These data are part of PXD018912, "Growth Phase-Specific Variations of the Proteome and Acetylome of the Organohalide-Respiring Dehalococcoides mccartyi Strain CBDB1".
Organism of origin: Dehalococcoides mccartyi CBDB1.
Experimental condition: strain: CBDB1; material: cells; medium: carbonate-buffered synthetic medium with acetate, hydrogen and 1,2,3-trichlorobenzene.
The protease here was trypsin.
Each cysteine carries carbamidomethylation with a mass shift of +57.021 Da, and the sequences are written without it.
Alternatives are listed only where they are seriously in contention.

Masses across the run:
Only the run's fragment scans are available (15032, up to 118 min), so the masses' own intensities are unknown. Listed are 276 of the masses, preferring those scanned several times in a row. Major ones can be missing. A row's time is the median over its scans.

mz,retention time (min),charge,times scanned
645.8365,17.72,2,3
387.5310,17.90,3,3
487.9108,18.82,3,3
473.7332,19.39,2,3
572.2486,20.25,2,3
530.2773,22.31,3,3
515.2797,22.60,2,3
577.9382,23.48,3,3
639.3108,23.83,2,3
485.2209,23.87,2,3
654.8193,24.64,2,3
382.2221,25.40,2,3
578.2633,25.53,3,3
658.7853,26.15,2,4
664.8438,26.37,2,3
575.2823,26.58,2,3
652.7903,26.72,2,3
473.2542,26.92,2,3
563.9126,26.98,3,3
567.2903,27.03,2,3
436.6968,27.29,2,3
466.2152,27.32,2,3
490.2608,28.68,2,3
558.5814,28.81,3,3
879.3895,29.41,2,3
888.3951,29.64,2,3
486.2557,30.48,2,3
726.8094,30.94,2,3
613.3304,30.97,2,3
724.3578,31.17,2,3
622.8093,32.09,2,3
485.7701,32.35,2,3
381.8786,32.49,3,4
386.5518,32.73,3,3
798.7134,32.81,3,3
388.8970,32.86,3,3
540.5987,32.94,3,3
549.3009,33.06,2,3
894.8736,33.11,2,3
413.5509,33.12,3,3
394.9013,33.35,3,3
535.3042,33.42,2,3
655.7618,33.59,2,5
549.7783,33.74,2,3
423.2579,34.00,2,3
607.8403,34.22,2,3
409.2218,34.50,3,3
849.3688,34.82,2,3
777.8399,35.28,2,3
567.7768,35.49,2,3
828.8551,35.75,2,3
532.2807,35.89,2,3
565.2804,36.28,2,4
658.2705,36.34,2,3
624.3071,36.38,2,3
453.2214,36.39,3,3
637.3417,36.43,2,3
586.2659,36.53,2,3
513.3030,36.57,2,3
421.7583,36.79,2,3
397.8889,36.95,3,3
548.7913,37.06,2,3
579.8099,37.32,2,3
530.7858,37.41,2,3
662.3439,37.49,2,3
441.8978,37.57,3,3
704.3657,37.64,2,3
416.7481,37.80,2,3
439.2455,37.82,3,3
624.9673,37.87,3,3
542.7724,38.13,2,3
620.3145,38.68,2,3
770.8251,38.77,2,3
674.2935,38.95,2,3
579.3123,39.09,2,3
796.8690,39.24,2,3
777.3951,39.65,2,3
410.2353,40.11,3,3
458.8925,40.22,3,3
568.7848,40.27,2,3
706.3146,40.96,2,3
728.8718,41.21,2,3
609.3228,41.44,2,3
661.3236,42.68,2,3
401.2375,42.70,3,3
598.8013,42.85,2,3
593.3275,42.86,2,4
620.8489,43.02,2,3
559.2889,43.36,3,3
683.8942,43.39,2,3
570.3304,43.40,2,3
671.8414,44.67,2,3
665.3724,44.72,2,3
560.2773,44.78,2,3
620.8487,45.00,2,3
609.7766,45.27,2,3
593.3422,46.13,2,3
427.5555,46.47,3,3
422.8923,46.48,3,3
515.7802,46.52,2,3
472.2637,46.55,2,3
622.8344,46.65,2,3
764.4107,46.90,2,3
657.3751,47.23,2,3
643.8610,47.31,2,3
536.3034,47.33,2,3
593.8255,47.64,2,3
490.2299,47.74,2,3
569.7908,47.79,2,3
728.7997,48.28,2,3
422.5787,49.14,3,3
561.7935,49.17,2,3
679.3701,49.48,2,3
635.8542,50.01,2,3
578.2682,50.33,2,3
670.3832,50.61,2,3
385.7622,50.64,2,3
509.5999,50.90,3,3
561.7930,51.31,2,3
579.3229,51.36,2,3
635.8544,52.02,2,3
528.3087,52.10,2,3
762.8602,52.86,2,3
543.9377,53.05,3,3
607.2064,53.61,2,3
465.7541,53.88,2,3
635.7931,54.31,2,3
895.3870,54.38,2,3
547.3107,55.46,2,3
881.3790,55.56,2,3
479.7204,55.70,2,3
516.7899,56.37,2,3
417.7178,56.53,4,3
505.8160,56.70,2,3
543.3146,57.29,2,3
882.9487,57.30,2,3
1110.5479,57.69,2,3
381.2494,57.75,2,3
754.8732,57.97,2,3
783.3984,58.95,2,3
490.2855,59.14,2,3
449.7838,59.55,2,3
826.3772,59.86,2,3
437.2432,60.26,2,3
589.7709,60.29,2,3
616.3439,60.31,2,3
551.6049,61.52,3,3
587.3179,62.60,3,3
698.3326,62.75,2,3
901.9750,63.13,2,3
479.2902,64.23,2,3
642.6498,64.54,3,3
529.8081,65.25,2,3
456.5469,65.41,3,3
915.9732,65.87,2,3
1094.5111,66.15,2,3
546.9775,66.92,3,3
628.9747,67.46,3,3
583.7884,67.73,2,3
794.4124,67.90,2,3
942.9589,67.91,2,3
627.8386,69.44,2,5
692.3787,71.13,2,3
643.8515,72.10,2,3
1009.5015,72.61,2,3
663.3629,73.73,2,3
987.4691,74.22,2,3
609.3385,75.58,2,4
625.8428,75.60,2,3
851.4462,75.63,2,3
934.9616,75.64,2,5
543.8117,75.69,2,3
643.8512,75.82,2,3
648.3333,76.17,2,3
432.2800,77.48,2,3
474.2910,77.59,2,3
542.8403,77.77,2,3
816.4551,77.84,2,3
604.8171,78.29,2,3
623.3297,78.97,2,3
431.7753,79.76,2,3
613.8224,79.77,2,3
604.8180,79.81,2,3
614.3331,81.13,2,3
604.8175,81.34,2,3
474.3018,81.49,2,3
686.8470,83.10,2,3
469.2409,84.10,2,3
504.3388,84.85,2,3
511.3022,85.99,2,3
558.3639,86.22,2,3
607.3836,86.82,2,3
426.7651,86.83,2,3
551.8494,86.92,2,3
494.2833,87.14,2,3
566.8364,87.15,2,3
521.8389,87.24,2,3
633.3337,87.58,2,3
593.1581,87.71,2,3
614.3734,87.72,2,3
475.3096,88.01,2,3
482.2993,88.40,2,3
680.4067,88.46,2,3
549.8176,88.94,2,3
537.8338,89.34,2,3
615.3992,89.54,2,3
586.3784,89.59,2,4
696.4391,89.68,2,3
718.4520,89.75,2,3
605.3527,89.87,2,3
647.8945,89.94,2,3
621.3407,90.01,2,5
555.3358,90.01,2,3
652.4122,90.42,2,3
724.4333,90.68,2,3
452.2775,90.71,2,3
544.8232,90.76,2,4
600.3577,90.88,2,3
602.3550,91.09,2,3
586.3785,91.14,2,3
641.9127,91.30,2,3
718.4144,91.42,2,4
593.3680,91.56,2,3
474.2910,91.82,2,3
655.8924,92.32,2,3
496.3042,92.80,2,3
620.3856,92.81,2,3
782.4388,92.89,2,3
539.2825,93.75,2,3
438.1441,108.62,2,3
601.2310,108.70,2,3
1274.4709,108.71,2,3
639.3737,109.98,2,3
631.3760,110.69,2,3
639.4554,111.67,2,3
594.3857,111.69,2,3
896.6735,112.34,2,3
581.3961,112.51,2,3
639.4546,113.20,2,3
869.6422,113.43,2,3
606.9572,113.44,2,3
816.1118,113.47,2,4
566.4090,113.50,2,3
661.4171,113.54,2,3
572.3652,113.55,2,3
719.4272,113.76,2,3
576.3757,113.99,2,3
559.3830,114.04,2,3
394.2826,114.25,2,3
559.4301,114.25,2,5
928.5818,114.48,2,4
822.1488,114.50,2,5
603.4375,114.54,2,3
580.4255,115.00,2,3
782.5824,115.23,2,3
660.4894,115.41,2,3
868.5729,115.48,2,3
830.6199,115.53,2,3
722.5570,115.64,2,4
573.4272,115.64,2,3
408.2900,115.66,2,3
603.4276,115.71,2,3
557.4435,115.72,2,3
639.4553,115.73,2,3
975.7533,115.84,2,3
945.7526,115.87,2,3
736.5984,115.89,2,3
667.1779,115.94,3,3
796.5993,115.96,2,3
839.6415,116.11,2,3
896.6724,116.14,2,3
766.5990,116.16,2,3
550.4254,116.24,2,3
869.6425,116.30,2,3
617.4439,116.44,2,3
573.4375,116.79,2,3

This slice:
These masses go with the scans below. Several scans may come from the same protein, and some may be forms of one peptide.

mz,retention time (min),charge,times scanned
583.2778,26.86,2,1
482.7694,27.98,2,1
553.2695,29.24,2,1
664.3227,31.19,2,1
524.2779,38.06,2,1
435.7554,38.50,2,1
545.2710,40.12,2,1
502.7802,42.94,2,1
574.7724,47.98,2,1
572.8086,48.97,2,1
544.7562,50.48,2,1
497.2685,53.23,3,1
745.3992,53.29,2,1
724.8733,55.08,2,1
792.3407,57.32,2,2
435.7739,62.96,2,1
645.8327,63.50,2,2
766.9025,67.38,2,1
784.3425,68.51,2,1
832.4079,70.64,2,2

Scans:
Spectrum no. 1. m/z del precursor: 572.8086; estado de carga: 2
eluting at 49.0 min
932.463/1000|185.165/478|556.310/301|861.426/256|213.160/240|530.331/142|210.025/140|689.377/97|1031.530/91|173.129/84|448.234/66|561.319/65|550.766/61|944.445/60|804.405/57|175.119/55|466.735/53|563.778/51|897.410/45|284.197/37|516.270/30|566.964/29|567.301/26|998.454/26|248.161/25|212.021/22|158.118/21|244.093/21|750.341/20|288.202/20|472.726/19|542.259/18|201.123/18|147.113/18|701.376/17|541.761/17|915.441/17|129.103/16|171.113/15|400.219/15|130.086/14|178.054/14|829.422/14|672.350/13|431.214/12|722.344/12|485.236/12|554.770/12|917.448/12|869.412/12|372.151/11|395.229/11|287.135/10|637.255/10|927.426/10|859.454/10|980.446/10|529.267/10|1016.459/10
What each peak is: 175.119 = y1 +R, 288.202 = y2 +L, 448.234 = y3 +C, 561.319 = y4 +L, 689.377 = y5 +Q, 804.405 = y6 +D, 861.426 = y7 +G, 431.214 = y7 2+, 932.463 = y8 +A, 466.735 = y8 2+, 1031.530 = y9 +V, 516.270 = y9 2+, 213.160 = b2 +IV, 284.197 = b3 +A, 672.350 = y5-NH3, 915.441 = y8-NH3, 185.165 = a2, 171.113 = int VA, 244.093 = int DQ, 372.151 = int AGDQ
Rank 1: IVAGDQLCLR, secure, 99%

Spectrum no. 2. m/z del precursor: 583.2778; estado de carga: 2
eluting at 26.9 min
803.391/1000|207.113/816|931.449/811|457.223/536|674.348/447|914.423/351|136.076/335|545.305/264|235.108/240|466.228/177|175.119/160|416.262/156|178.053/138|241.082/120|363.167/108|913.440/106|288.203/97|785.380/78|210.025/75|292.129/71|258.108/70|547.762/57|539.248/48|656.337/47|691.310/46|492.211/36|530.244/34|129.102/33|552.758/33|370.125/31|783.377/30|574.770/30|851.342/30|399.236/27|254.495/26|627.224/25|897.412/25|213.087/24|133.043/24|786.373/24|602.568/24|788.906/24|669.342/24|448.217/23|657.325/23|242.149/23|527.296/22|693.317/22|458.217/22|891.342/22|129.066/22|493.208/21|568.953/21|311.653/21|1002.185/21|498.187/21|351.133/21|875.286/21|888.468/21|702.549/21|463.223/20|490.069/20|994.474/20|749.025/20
What each peak is: 175.119 = y1 +R, 288.203 = y2 +L, 416.262 = y3 +Q, 545.305 = y4 +E, 674.348 = y5 +E, 803.391 = y6 +E, 931.449 = y7 +Q, 466.228 = y7 2+, 547.762 = y8 2+ +Y, 235.108 = b2 +AY, 363.167 = b3 +Q, 492.211 = b4 +E, 399.236 = y3-NH3, 527.296 = y4-H2O, 656.337 = y5-H2O, 657.325 = y5-NH3, 785.380 = y6-H2O, 913.440 = y7-H2O, 914.423 = y7-NH3, 457.223 = y7-H2O 2+, 539.248 = y8-NH3 2+, 207.113 = a2, 574.770 = precursor-NH3 2+, 242.149 = int QL, 258.108 = int QE, 292.129 = int YQ, 136.076 = imm(Y)
Rank 1: AYQEEEQLR, secure, 99%

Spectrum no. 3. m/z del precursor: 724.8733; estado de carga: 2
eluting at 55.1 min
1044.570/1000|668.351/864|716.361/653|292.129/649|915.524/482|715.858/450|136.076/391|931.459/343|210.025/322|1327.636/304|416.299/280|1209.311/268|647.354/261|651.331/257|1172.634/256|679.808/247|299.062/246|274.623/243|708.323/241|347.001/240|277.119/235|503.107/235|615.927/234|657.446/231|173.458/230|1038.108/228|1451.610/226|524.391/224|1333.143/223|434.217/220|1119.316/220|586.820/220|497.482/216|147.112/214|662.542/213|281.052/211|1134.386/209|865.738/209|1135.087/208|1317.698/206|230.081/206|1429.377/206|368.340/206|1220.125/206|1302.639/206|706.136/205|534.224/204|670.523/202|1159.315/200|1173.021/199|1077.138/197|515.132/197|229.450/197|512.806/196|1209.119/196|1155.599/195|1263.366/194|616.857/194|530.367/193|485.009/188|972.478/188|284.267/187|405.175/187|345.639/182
What each peak is: 147.112 = y1 +K, 416.299 = y3 +RL, 657.446 = y5 +QL, 915.524 = y7 +EE, 1044.570 = y8 +E, 1172.634 = y9 +Q, 586.820 = y9 2+, 668.351 = y10 2+ +Y, 277.119 = b2 +(+42.01)-AY, 405.175 = b3 +Q, 534.224 = b4 +E, 1302.639 = b10, 1155.599 = y9-NH3, 1317.698 = y10-H2O, 716.361 = precursor-NH3 2+, 136.076 = imm(Y)
Rank 1: (+42.01)-AYQEEEQLRLK, secure, 99%

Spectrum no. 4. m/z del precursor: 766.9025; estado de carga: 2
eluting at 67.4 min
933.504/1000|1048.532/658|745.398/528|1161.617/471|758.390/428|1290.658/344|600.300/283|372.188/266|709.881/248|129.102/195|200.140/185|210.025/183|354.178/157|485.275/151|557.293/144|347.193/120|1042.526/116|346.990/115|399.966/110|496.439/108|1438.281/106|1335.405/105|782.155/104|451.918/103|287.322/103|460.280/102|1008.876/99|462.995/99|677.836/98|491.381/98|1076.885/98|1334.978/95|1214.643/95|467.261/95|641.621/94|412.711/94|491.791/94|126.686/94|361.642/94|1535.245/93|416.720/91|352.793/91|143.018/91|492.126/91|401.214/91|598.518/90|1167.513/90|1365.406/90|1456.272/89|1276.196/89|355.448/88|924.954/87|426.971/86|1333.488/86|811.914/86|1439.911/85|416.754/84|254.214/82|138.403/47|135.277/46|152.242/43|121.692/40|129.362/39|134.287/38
What each peak is: 347.193 = y3 +AEK, 460.280 = y4 +I, 933.504 = y8, 467.261 = y8 2+, 1048.532 = y9 +D, 1161.617 = y10 +I, 1290.658 = y11 +E, 709.881 = y12 2+ +K, 372.188 = b3 +(+43.01)-AKE, 485.275 = b4 +I, 600.300 = b5 +D, 129.102 = y1-H2O, 354.178 = b3-H2O, 758.390 = precursor-NH3 2+
Rank 1: (+43.01)-AKEIDPYNVIAEK, probable, 85%

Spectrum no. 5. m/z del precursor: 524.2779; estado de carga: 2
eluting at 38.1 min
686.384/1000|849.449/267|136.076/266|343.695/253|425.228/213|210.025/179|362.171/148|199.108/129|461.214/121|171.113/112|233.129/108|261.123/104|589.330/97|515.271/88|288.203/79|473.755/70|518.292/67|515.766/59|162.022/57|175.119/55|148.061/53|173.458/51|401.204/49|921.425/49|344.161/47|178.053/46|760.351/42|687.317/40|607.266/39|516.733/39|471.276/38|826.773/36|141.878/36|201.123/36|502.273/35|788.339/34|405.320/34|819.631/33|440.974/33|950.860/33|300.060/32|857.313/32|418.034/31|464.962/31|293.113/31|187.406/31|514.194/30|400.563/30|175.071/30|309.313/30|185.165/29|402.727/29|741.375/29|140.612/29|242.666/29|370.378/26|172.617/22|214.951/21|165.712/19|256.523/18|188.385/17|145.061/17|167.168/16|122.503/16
What each peak is: 175.119 = y1 +R, 288.203 = y2 +L, 518.292 = y4 +TE, 589.330 = y5 +A, 686.384 = y6 +P, 343.695 = y6 2+, 849.449 = y7 +Y, 425.228 = y7 2+, 473.755 = y8 2+ +P, 199.108 = b2 +TP, 362.171 = b3 +Y, 760.351 = b7, 344.161 = b3-H2O, 171.113 = a2, 515.271 = precursor-H2O 2+, 515.766 = precursor-NH3 2+, 233.129 = int PY-CO, 261.123 = int PY, 136.076 = imm(Y)
Rank 1: TPYPATELR, secure, 99%

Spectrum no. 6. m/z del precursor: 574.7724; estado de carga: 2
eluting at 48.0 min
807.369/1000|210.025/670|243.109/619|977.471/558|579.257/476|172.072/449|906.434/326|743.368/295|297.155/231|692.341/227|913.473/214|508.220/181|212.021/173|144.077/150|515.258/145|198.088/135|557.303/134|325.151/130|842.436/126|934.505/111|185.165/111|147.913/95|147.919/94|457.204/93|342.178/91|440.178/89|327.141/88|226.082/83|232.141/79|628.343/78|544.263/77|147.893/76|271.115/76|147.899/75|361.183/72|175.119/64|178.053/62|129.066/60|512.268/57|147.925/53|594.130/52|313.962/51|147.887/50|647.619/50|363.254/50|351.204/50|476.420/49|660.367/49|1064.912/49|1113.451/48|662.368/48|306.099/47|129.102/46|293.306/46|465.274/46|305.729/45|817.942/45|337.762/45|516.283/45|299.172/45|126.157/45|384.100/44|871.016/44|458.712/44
What each peak is: 175.119 = y1 +R, 232.141 = y2 +G, 361.183 = y3 +E, 508.220 = y4 +M(+15.99), 579.257 = y5 +A, 692.341 = y6 +L, 807.369 = y7 +D, 906.434 = y8 +V, 977.471 = y9 +A, 172.072 = b1 +(+43.01)-Q, 243.109 = b2 +A, 342.178 = b3 +V, 457.204 = b4 +D, 515.258 = y5-CH4SO, 628.343 = y6-CH4SO, 743.368 = y7-CH4SO, 842.436 = y8-CH4SO, 913.473 = y9-CH4SO, 226.082 = b2-NH3, 325.151 = b3-NH3, 440.178 = b4-NH3, 144.077 = a1
Rank 1: (+43.01)-QAVDLAM(+15.99)EGR, probable, 85%

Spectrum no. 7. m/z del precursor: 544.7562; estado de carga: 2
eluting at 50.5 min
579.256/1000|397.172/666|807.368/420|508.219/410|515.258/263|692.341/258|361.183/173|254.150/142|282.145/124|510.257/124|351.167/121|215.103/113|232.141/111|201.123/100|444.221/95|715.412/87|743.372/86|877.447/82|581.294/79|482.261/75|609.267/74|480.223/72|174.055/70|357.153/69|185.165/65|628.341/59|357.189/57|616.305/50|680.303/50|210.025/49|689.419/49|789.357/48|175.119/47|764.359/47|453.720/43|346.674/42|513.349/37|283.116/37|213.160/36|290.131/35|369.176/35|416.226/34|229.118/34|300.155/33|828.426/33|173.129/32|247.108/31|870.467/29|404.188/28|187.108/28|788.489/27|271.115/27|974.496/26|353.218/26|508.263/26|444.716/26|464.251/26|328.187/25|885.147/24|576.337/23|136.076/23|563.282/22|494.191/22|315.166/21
Against scan 6, the neutral mass is about 60.03 Da lighter. Recurring here: that scan's y1, y2, y3, y4, y5, y6 and y7. Shifted by that mass: that scan's b3 to 282.145, b4 to 397.172.
What each peak is: 175.119 = y1 +R, 232.141 = y2 +G, 361.183 = y3 +E, 508.219 = y4 +M(+15.99), 579.256 = y5 +A, 290.131 = y5 2+, 692.341 = y6 +L, 346.674 = y6 2+, 807.368 = y7 +D, 404.188 = y7 2+, 453.720 = y8 2+ +V, 282.145 = b3 +(-17.03)-QAV, 397.172 = b4 +D, 510.257 = b5 +L, 581.294 = b6 +A, 444.221 = y4-CH4SO, 515.258 = y5-CH4SO, 628.341 = y6-CH4SO, 743.372 = y7-CH4SO, 789.357 = y7-H2O, 444.716 = y8-H2O 2+, 563.282 = b6-H2O, 254.150 = a3, 369.176 = a4, 482.261 = a5, 187.108 = int VD-CO, 201.123 = int DL-CO, 215.103 = int VD, 229.118 = int DL, 300.155 = int DLA, 328.187 = int VDL
Rank 1: (-17.03)-QAVDLAM(+15.99)EGR, secure, 99%

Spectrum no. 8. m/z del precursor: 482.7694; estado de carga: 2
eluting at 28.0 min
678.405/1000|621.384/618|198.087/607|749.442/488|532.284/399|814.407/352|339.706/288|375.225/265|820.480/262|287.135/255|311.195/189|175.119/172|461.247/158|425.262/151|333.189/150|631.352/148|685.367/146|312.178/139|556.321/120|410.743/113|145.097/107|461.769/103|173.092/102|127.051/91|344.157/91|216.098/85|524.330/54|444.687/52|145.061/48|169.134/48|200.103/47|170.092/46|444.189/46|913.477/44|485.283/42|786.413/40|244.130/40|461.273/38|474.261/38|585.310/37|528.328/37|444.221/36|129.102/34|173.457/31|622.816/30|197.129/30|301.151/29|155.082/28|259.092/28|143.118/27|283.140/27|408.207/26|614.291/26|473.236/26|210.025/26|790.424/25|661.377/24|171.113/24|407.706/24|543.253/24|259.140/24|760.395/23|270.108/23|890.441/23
What each peak is: 175.119 = y1 +R, 312.178 = y2 +H, 425.262 = y3 +I, 524.330 = y4 +V, 621.384 = y5 +P, 311.195 = y5 2+, 678.405 = y6 +G, 339.706 = y6 2+, 749.442 = y7 +A, 375.225 = y7 2+, 820.480 = y8 +A, 410.743 = y8 2+, 145.061 = b1 +(+43.01)-T, 216.098 = b2 +A, 287.135 = b3 +A, 344.157 = b4 +G, 790.424 = b8, 661.377 = y6-NH3, 198.087 = b2-H2O, 259.140 = a3, 474.261 = precursor-NH3 2+, 155.082 = int GP, 169.134 = int PV-CO, 197.129 = int PV, 200.103 = int AAG
Rank 1: (+43.01)-TAAGPVIHR, probable, 90%

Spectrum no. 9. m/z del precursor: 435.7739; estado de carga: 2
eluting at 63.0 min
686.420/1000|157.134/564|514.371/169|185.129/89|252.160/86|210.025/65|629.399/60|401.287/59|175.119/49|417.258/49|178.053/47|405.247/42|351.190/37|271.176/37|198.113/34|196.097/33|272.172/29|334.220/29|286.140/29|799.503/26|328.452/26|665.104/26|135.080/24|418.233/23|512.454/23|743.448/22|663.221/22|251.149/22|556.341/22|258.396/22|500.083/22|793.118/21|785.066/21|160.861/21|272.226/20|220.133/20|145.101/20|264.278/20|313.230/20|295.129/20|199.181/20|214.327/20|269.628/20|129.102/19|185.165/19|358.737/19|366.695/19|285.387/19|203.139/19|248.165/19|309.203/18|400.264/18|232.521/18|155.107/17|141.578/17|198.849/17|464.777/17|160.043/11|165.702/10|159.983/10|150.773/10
What each peak is: 175.119 = y1 +R, 401.287 = y3 +IL, 514.371 = y4 +I, 629.399 = y5 +D, 686.420 = y6 +G, 799.503 = y7 +I, 185.129 = b2 +AI, 271.176 = y2-NH3, 157.134 = a2, 286.140 = int IGD
Rank 1: AIGDIILR, secure, 99%

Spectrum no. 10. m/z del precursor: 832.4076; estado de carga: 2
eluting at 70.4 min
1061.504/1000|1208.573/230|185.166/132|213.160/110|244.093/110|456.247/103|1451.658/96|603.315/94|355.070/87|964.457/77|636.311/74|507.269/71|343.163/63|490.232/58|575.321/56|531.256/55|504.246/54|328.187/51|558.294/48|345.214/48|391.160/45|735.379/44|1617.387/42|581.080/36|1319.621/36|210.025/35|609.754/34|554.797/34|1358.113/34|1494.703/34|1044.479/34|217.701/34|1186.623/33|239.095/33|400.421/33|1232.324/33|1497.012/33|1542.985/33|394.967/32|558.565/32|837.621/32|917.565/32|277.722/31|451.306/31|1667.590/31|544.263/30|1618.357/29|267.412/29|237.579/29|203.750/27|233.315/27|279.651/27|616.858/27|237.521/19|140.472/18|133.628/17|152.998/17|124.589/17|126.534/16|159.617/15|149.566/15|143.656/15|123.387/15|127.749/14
What each peak is: 507.269 = y4, 636.311 = y5 +E, 735.379 = y6 +V, 964.457 = y8 +ND, 1061.504 = y9 +P, 531.256 = y9 2+, 1208.573 = y10 +F, 1451.658 = y12 +DQ, 213.160 = b2 +IV, 328.187 = b3 +D, 456.247 = b4 +Q, 603.315 = b5 +F, 1044.479 = y9-NH3, 185.166 = a2, 575.321 = a5, 244.093 = int DQ, 343.163 = int VDQ, 391.160 = int DQF, 490.232 = int VDQF
Rank 1: IVDQFPNDVEAFNR, secure, 99%

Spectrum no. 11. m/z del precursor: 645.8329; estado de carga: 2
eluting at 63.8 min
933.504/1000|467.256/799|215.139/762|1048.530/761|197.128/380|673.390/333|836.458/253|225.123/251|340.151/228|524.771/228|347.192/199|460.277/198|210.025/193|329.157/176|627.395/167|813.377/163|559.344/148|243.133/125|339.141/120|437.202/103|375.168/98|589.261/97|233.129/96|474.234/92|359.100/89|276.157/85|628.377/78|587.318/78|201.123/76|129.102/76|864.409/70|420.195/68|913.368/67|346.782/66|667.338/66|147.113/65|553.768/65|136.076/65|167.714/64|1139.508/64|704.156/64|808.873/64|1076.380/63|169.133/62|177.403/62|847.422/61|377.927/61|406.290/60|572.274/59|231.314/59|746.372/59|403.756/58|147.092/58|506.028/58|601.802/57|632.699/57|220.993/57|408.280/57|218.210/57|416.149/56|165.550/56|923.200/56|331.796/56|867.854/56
Relative to scan 4, the neutral mass is about 242.14 Da lighter. Shared peaks include that scan's y3, y4, y8, y8 2+ and y9. Shifted by that mass: scan 4's b4 to 243.133 (b2 here).
What each peak is: 147.113 = y1 +K, 276.157 = y2 +E, 347.192 = y3 +A, 460.277 = y4 +I, 559.344 = y5 +V, 673.390 = y6 +N, 836.458 = y7 +Y, 933.504 = y8 +P, 467.256 = y8 2+, 1048.530 = y9 +D, 524.771 = y9 2+, 243.133 = b2 +EI, 129.102 = y1-H2O, 225.123 = b2-H2O, 340.151 = b3-H2O, 437.202 = b4-H2O, 813.377 = b7-H2O, 215.139 = a2, 375.168 = int PYN, 474.234 = int PYNV, 587.318 = int PYNVI, 136.076 = imm(Y)
Rank 1: EIDPYNVIAEK, secure, 99%

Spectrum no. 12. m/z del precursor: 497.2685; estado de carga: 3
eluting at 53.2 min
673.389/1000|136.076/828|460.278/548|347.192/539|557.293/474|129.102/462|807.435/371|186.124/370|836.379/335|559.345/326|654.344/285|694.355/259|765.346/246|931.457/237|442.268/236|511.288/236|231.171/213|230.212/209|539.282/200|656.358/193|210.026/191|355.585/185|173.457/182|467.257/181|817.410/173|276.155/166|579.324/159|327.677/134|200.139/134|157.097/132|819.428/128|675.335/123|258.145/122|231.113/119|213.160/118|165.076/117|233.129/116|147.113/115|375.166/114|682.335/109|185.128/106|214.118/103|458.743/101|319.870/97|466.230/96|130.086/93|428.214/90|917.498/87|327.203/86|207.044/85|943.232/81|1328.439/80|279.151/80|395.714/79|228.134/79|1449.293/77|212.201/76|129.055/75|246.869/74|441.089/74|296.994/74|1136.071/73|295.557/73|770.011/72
Compared with scan 4, this peptide measures about 43.01 Da lighter. Recurring here: scan 4's y3, y4 and y8 2+. Shifted by that mass: that scan's b4 to 442.268, b5 to 557.293.
What each peak is: 147.113 = y1 +K, 276.155 = y2 +E, 347.192 = y3 +A, 460.278 = y4 +I, 559.345 = y5 +V, 673.389 = y6 +N, 467.257 = y8 2+ +PY, 200.139 = b2 +AK, 442.268 = b4 +EI, 557.293 = b5 +D, 279.151 = b5 2+, 654.344 = b6 +P, 327.677 = b6 2+, 817.410 = b7 +Y, 931.457 = b8 +N, 466.230 = b8 2+, 129.102 = y1-H2O, 130.086 = y1-NH3, 258.145 = y2-H2O, 656.358 = y6-NH3, 819.428 = y7-NH3, 458.743 = y8-NH3 2+, 539.282 = b5-H2O, 185.128 = int IA, 186.124 = int NV-CO, 213.160 = int VI, 214.118 = int NV, 327.203 = int NVI, 375.166 = int PYN, 136.076 = imm(Y)
Rank 1: AKEIDPYNVIAEK, secure, 99%

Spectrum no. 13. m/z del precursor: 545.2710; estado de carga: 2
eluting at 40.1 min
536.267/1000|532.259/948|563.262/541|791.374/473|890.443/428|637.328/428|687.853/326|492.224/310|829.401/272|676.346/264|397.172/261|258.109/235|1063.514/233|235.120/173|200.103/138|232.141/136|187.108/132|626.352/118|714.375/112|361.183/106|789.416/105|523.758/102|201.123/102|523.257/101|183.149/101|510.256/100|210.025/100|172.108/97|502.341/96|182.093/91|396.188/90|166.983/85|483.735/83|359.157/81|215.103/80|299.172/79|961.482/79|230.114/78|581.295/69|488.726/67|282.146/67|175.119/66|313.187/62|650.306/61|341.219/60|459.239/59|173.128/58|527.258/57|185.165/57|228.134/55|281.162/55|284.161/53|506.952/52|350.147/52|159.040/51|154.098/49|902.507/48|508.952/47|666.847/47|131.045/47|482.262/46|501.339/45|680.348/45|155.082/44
Against scan 7, the neutral mass is about 1.03 Da heavier. The peaks in common include that scan's y1, y2 and y3.
What each peak is: 175.119 = y1 +R, 232.141 = y2 +G, 361.183 = y3 +E, 492.224 = y4 +M, 563.262 = y5 +A, 676.346 = y6 +L, 791.374 = y7 +D, 396.188 = y7 2+, 890.443 = y8 +V, 961.482 = y9 +A, 200.103 = b2 +QA, 299.172 = b3 +V, 182.093 = b2-H2O, 281.162 = b3-H2O, 282.146 = b3-NH3, 397.172 = b4-NH3, 510.256 = b5-NH3, 581.295 = b6-NH3, 172.108 = a2, 536.267 = precursor-H2O 2+, 187.108 = int VD-CO, 215.103 = int VD
Rank 1: QAVDLAMEGR, secure, 99%

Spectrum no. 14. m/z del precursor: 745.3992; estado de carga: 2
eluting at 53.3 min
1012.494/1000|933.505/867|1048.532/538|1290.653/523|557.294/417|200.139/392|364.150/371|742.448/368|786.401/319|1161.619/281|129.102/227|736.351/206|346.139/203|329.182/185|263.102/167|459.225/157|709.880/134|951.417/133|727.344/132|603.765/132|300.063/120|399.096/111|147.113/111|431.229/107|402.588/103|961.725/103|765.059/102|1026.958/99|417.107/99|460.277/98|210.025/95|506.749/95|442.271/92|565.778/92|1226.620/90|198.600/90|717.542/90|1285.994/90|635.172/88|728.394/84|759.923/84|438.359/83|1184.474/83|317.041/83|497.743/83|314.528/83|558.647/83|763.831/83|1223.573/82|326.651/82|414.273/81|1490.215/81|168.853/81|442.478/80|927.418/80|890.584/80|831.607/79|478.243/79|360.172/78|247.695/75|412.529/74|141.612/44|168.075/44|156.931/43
The same neutral mass as scan 12, at another charge and at about the same time. Recurring here: scan 12's b2, b4, b5, y1 and y4.
What each peak is: 147.113 = y1 +K, 460.277 = y4 +IAE, 933.505 = y8, 1048.532 = y9 +D, 1161.619 = y10 +I, 1290.653 = y11 +E, 709.880 = y12 2+ +K, 200.139 = b2 +AK, 329.182 = b3 +E, 442.271 = b4 +I, 557.294 = b5 +D, 129.102 = y1-H2O, 414.273 = a4
Rank 1: AKEIDPYNVIAEK, secure, 99%
Apparently also in the isolation window: FDTLPEPEAENVK (2+), giving 263.102 = b2, 364.150 = b3, 786.401 = y7, 1012.494 = y9, 1226.620 = y11

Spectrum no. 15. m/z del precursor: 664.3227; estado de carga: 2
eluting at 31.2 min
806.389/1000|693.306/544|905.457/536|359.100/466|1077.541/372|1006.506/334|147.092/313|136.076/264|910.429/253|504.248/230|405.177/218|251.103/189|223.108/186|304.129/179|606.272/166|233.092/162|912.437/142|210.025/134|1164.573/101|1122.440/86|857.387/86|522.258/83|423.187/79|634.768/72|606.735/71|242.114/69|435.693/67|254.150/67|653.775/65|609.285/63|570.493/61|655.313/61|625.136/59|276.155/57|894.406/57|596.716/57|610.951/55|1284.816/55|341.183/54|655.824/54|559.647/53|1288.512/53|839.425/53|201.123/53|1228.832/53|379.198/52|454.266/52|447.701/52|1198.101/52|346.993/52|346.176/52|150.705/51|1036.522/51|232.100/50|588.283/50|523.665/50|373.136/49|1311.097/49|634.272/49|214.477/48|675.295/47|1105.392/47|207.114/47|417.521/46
What each peak is: 276.155 = y2 +EK, 606.272 = y5 +SNE, 693.306 = y6 +S, 806.389 = y7 +I, 905.457 = y8 +V, 1006.506 = y9 +T, 1077.541 = y10 +A, 1164.573 = y11 +S, 251.103 = b2 +YS, 423.187 = b4 +AT, 522.258 = b5 +V, 675.295 = y6-H2O, 233.092 = b2-H2O, 304.129 = b3-H2O, 405.177 = b4-H2O, 504.248 = b5-H2O, 223.108 = a2, 655.313 = precursor-H2O 2+, 201.123 = int TV, 373.136 = int NEE, 136.076 = imm(Y)
Rank 1: YSATVISSNEEK, secure, 99%

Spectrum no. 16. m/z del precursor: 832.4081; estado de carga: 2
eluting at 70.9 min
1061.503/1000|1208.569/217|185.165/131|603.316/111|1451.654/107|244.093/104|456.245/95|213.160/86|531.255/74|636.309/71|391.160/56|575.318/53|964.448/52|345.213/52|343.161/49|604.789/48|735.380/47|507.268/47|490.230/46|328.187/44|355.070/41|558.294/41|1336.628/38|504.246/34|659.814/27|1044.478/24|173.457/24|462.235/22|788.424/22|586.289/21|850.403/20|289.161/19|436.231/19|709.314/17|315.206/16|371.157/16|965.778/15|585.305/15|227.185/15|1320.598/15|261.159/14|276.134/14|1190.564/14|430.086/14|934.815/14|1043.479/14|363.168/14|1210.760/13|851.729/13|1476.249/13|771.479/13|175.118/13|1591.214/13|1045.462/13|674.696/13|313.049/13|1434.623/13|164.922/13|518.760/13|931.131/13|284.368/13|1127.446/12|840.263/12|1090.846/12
The same precursor as scan 10. The peaks in common include scan 10's y4, y5, y6, y8, y9, y9 2+, y10 and y12.
What each peak is: 175.118 = y1 +R, 289.161 = y2 +N, 436.231 = y3 +F, 507.268 = y4 +A, 636.309 = y5 +E, 735.380 = y6 +V, 850.403 = y7 +D, 964.448 = y8 +N, 1061.503 = y9 +P, 531.255 = y9 2+, 1208.569 = y10 +F, 604.789 = y10 2+, 1336.628 = y11 +Q, 1451.654 = y12 +D, 213.160 = b2 +IV, 328.187 = b3 +D, 456.245 = b4 +Q, 603.316 = b5 +F, 1044.478 = y9-NH3, 1190.564 = y10-H2O, 659.814 = y11-H2O 2+, 1434.623 = y12-NH3, 585.305 = b5-H2O, 586.289 = b5-NH3, 185.165 = a2, 575.318 = a5, 244.093 = int DQ, 276.134 = int QF, 343.161 = int VDQ, 391.160 = int DQF, 490.230 = int VDQF
Rank 1: IVDQFPNDVEAFNR, secure, 99%

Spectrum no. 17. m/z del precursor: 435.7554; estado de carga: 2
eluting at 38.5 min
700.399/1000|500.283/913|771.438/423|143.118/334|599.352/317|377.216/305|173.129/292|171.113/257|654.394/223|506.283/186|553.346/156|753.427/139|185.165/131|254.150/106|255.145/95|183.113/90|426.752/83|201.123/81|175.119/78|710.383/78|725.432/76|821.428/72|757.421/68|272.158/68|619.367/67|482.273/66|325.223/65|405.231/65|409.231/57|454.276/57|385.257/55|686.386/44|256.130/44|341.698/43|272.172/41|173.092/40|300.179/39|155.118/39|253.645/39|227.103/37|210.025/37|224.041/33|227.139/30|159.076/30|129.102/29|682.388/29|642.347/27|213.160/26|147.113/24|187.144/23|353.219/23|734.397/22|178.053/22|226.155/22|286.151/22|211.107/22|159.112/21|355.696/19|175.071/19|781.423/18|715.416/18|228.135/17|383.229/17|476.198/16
What each peak is: 175.119 = y1 +R, 500.283 = y4 +VPE, 599.352 = y5 +V, 300.179 = y5 2+, 700.399 = y6 +T, 171.113 = b1 +(+42.01)-K, 272.158 = b2 +T, 286.151 = y2-H2O, 482.273 = y4-H2O, 682.388 = y6-H2O, 341.698 = y6-H2O 2+, 254.150 = b2-H2O, 353.219 = b3-H2O, 227.139 = b4-NH3 2+, 143.118 = a1, 426.752 = precursor-H2O 2+, 173.129 = int TV-CO, 183.113 = int TV-H2O, 201.123 = int TV, 227.103 = int PE
Rank 1: (+42.01)-KTVVPER, outside chance, 30% or K(+42.01)TVVPER, outside chance, 15%
Localization is not certain.

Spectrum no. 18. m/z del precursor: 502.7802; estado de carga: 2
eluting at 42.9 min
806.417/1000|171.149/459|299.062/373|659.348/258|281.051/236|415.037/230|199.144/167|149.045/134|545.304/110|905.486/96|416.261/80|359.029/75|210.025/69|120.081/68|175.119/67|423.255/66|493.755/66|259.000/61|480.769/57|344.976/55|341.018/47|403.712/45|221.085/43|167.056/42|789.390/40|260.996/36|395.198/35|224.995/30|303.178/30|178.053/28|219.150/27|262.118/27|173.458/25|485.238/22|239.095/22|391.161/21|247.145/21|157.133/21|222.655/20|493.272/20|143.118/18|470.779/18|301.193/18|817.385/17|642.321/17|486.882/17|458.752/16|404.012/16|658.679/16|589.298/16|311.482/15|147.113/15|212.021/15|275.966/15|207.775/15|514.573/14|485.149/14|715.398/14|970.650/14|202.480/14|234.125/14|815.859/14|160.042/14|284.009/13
What each peak is: 175.119 = y1 +R, 303.178 = y2 +Q, 416.261 = y3 +I, 545.304 = y4 +E, 659.348 = y5 +N, 806.417 = y6 +F, 403.712 = y6 2+, 905.486 = y7 +V, 199.144 = b2 +VV, 589.298 = b5 +FNE, 642.321 = y5-NH3, 789.390 = y6-NH3, 395.198 = y6-NH3 2+, 171.149 = a2, 219.150 = int VF-CO, 234.125 = int FN-CO, 247.145 = int VF, 262.118 = int FN, 391.161 = int FNE, 485.238 = int NEIQ, 120.081 = imm(F)
Rank 1: VVFNEIQR, secure, 99%

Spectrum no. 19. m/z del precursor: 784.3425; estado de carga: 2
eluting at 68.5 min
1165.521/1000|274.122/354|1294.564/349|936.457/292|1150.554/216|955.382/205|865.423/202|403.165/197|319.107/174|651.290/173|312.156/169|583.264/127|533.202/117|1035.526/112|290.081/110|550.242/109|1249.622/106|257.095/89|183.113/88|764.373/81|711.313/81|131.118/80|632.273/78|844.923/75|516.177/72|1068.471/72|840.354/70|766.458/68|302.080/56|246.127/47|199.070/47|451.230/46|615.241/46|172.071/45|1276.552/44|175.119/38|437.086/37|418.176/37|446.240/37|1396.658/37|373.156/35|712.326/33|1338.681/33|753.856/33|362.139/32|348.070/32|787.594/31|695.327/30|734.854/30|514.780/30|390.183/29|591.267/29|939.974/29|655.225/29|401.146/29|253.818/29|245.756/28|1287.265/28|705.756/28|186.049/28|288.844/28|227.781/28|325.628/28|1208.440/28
What each peak is: 175.119 = y1 +R, 451.230 = y3 +FE, 711.313 = y5 +ME, 840.354 = y6 +E, 955.382 = y7 +D, 1068.471 = y8 +I, 1165.521 = y9 +P, 583.264 = y9 2+, 1294.564 = y10 +E, 274.122 = b2 +LC, 403.165 = b3 +E, 1276.552 = y10-H2O, 246.127 = a2, 290.081 = int CE
Rank 1: LCEPIDEMEFER, secure, 99%

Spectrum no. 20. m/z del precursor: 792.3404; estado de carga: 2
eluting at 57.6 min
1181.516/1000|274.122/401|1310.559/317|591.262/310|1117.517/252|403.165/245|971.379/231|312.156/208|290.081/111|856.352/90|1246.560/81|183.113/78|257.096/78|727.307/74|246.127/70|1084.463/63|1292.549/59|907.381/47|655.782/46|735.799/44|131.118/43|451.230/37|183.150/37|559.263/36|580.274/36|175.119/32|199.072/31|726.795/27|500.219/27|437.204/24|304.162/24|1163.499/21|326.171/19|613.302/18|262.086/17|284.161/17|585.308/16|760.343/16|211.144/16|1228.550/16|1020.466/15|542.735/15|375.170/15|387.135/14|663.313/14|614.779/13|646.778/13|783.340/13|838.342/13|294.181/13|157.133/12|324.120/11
Compared with scan 19, the neutral mass is about 16.00 Da heavier. The peaks in common include scan 19's b2, b3, y1 and y3. Moved by the same mass: that scan's y5 to 727.307, y6 to 856.352, y7 to 971.379, y8 to 1084.463, y9 to 1181.516.
What each peak is: 175.119 = y1 +R, 304.162 = y2 +E, 451.230 = y3 +F, 580.274 = y4 +E, 727.307 = y5 +M(+15.99), 856.352 = y6 +E, 971.379 = y7 +D, 1084.463 = y8 +I, 542.735 = y8 2+, 1181.516 = y9 +P, 591.262 = y9 2+, 1310.559 = y10 +E, 655.782 = y10 2+, 735.799 = y11 2+ +C, 274.122 = b2 +LC, 403.165 = b3 +E, 500.219 = b4 +P, 613.302 = b5 +I, 663.313 = y5-CH4SO, 838.342 = y6-H2O, 907.381 = y7-CH4SO, 1020.466 = y8-CH4SO, 1117.517 = y9-CH4SO, 1163.499 = y9-H2O, 559.263 = y9-CH4SO 2+, 1246.560 = y10-CH4SO, 1292.549 = y10-H2O, 646.778 = y10-H2O 2+, 726.795 = y11-H2O 2+, 246.127 = a2, 375.170 = a3, 585.308 = a5, 760.343 = precursor-CH4SO 2+, 783.340 = precursor-H2O 2+, 183.150 = int PI-CO, 211.144 = int PI, 262.086 = int CE-CO, 290.081 = int CE, 326.171 = int PID, 387.135 = int CEP
Rank 1: LCEPIDEM(+15.99)EFER, secure, 99%

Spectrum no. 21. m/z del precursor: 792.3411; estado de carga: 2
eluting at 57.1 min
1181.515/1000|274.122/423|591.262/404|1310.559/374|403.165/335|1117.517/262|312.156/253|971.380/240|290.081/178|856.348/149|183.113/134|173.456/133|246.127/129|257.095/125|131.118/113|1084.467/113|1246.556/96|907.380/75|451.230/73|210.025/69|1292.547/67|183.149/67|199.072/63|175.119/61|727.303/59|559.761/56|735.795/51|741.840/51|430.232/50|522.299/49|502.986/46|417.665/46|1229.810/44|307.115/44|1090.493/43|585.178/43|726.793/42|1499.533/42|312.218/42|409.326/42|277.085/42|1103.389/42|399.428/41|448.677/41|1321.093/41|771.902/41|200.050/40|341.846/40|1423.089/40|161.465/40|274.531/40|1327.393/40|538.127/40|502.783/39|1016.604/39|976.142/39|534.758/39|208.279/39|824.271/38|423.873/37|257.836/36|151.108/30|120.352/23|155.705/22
The same precursor as scan 20. Shared peaks include that scan's y5, y6, y7, y8, y9, y9 2+, y10 and y11 2+.
What each peak is: 175.119 = y1 +R, 451.230 = y3 +FE, 727.303 = y5 +M(+15.99)E, 856.348 = y6 +E, 971.380 = y7 +D, 1084.467 = y8 +I, 1181.515 = y9 +P, 591.262 = y9 2+, 1310.559 = y10 +E, 735.795 = y11 2+ +C, 274.122 = b2 +LC, 403.165 = b3 +E, 907.380 = y7-CH4SO, 1117.517 = y9-CH4SO, 1246.556 = y10-CH4SO, 1292.547 = y10-H2O, 726.793 = y11-H2O 2+, 246.127 = a2, 277.085 = int EM(+15.99), 290.081 = int CE
Rank 1: LCEPIDEM(+15.99)EFER, secure, 99%

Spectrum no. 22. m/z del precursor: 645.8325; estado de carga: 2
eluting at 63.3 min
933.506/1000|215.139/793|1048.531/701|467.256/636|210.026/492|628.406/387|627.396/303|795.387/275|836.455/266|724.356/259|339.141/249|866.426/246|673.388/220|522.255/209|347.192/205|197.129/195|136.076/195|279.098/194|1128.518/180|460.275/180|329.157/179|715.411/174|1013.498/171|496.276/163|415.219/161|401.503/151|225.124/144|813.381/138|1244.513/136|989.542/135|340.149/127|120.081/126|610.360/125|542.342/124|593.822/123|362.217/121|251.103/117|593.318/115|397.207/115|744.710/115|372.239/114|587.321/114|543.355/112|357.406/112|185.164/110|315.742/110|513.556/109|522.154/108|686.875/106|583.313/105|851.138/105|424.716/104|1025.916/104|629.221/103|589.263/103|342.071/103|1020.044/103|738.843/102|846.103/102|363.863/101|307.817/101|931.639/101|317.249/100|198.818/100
Same precursor as scan 11. Recurring here: scan 11's y3, y4, y6, y7, y8, y8 2+ and y9.
What each peak is: 347.192 = y3 +AEK, 460.275 = y4 +I, 673.388 = y6 +NV, 836.455 = y7 +Y, 933.506 = y8 +P, 467.256 = y8 2+, 1048.531 = y9 +D, 225.124 = b2-H2O, 340.149 = b3-H2O, 813.381 = b7-H2O, 215.139 = a2, 587.321 = int PYNVI, 136.076 = imm(Y)
Rank 1: EIDPYNVIAEK, secure, 99%

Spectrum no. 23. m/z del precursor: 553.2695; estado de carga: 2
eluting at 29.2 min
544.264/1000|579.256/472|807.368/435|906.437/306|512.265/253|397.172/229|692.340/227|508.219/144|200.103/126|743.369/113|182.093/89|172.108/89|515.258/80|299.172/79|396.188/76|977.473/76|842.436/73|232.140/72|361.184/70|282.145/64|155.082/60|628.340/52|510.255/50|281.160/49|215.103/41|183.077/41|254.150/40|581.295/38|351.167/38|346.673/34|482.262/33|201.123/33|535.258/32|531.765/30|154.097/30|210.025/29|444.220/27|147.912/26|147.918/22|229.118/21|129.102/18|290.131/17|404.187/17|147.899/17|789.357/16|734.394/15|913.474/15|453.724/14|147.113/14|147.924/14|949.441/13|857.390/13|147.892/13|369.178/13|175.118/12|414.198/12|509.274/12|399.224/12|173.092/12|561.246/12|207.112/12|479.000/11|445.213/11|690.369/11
Compared with scan 13, this peptide measures about 16.00 Da heavier. Shared peaks include that scan's b2, b3, y1, y2 and y3. Shifted by that mass, divided by the ion's charge: that scan's y4 to 508.219, y5 to 579.256, y6 to 692.340, y7 to 807.368, y7 2+ to 404.187.
What each peak is: 175.118 = y1 +R, 232.140 = y2 +G, 361.184 = y3 +E, 508.219 = y4 +M(+15.99), 579.256 = y5 +A, 290.131 = y5 2+, 692.340 = y6 +L, 346.673 = y6 2+, 807.368 = y7 +D, 404.187 = y7 2+, 906.437 = y8 +V, 453.724 = y8 2+, 977.473 = y9 +A, 200.103 = b2 +QA, 299.172 = b3 +V, 414.198 = b4 +D, 444.220 = y4-CH4SO, 515.258 = y5-CH4SO, 561.246 = y5-H2O, 628.340 = y6-CH4SO, 743.369 = y7-CH4SO, 789.357 = y7-H2O, 842.436 = y8-CH4SO, 913.474 = y9-CH4SO, 182.093 = b2-H2O, 183.077 = b2-NH3, 281.160 = b3-H2O, 282.145 = b3-NH3, 396.188 = b4-H2O, 397.172 = b4-NH3, 509.274 = b5-H2O, 510.255 = b5-NH3, 581.295 = b6-NH3, 172.108 = a2, 544.264 = precursor-H2O 2+, 201.123 = int DL-CO, 215.103 = int VD, 229.118 = int DL, 399.224 = int AVDL
Rank 1: QAVDLAM(+15.99)EGR, secure, 99%

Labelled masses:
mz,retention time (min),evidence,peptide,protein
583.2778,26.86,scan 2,AYQEEEQLR,TPR domain protein (A0A916NWA1)
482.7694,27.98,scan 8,(+43.01)-TAAGPVIHR,TPR domain protein (A0A916NWA1)
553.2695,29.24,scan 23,QAVDLAM(+15.99)EGR,TPR domain protein (A0A916NWA1)
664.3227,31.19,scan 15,YSATVISSNEEK,TPR domain protein (A0A916NWA1)
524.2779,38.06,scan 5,TPYPATELR,cbdbA570
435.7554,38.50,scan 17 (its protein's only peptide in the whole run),(+42.01)-KTVVPER (only a guess),"Uncharacterized protein (A0A142V934), if the peptide is right (rests on one peptide)"
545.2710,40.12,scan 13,QAVDLAMEGR,TPR domain protein (A0A916NWA1)
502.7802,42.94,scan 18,VVFNEIQR,cbdbA570
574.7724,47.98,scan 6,(+43.01)-QAVDLAM(+15.99)EGR,TPR domain protein (A0A916NWA1)
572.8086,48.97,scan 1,IVAGDQLCLR,TPR domain protein (A0A916NWA1)
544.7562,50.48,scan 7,(-17.03)-QAVDLAM(+15.99)EGR,TPR domain protein (A0A916NWA1)
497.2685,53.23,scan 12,AKEIDPYNVIAEK,TPR domain protein (A0A916NWA1)
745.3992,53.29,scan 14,AKEIDPYNVIAEK,TPR domain protein (A0A916NWA1)
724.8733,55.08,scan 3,(+42.01)-AYQEEEQLRLK,TPR domain protein (A0A916NWA1)
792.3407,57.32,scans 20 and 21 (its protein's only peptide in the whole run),LCEPIDEM(+15.99)EFER,cbdbA592 (rests on one peptide)
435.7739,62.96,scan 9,AIGDIILR,cbdbA570
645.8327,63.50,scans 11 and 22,EIDPYNVIAEK,TPR domain protein (A0A916NWA1)
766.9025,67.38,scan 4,(+43.01)-AKEIDPYNVIAEK,TPR domain protein (A0A916NWA1)
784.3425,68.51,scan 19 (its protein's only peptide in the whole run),LCEPIDEMEFER,cbdbA592 (rests on one peptide)
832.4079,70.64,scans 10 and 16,IVDQFPNDVEAFNR,TPR domain protein (A0A916NWA1)

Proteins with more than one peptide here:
- Scans 1, 2, 3, 4, 6, 7, 8, 10, 11, 12, 13, 14, 15, 16, 22 and 23: 9 peptides of TPR domain protein (cbdbA1729, A0A916NWA1). These scans cover residues 2-12, 18-27, 38-51, 72-84, 97-105, 135-144 and 181-192 of its 268 residues.
- Scans 5, 9 and 18: 3 peptides of 2-hydroxyglutaryl-CoA dehydratase (cbdbA570, A0A916NZ13). These scans cover residues 197-205, 230-237 and 291-298 of its 339 residues.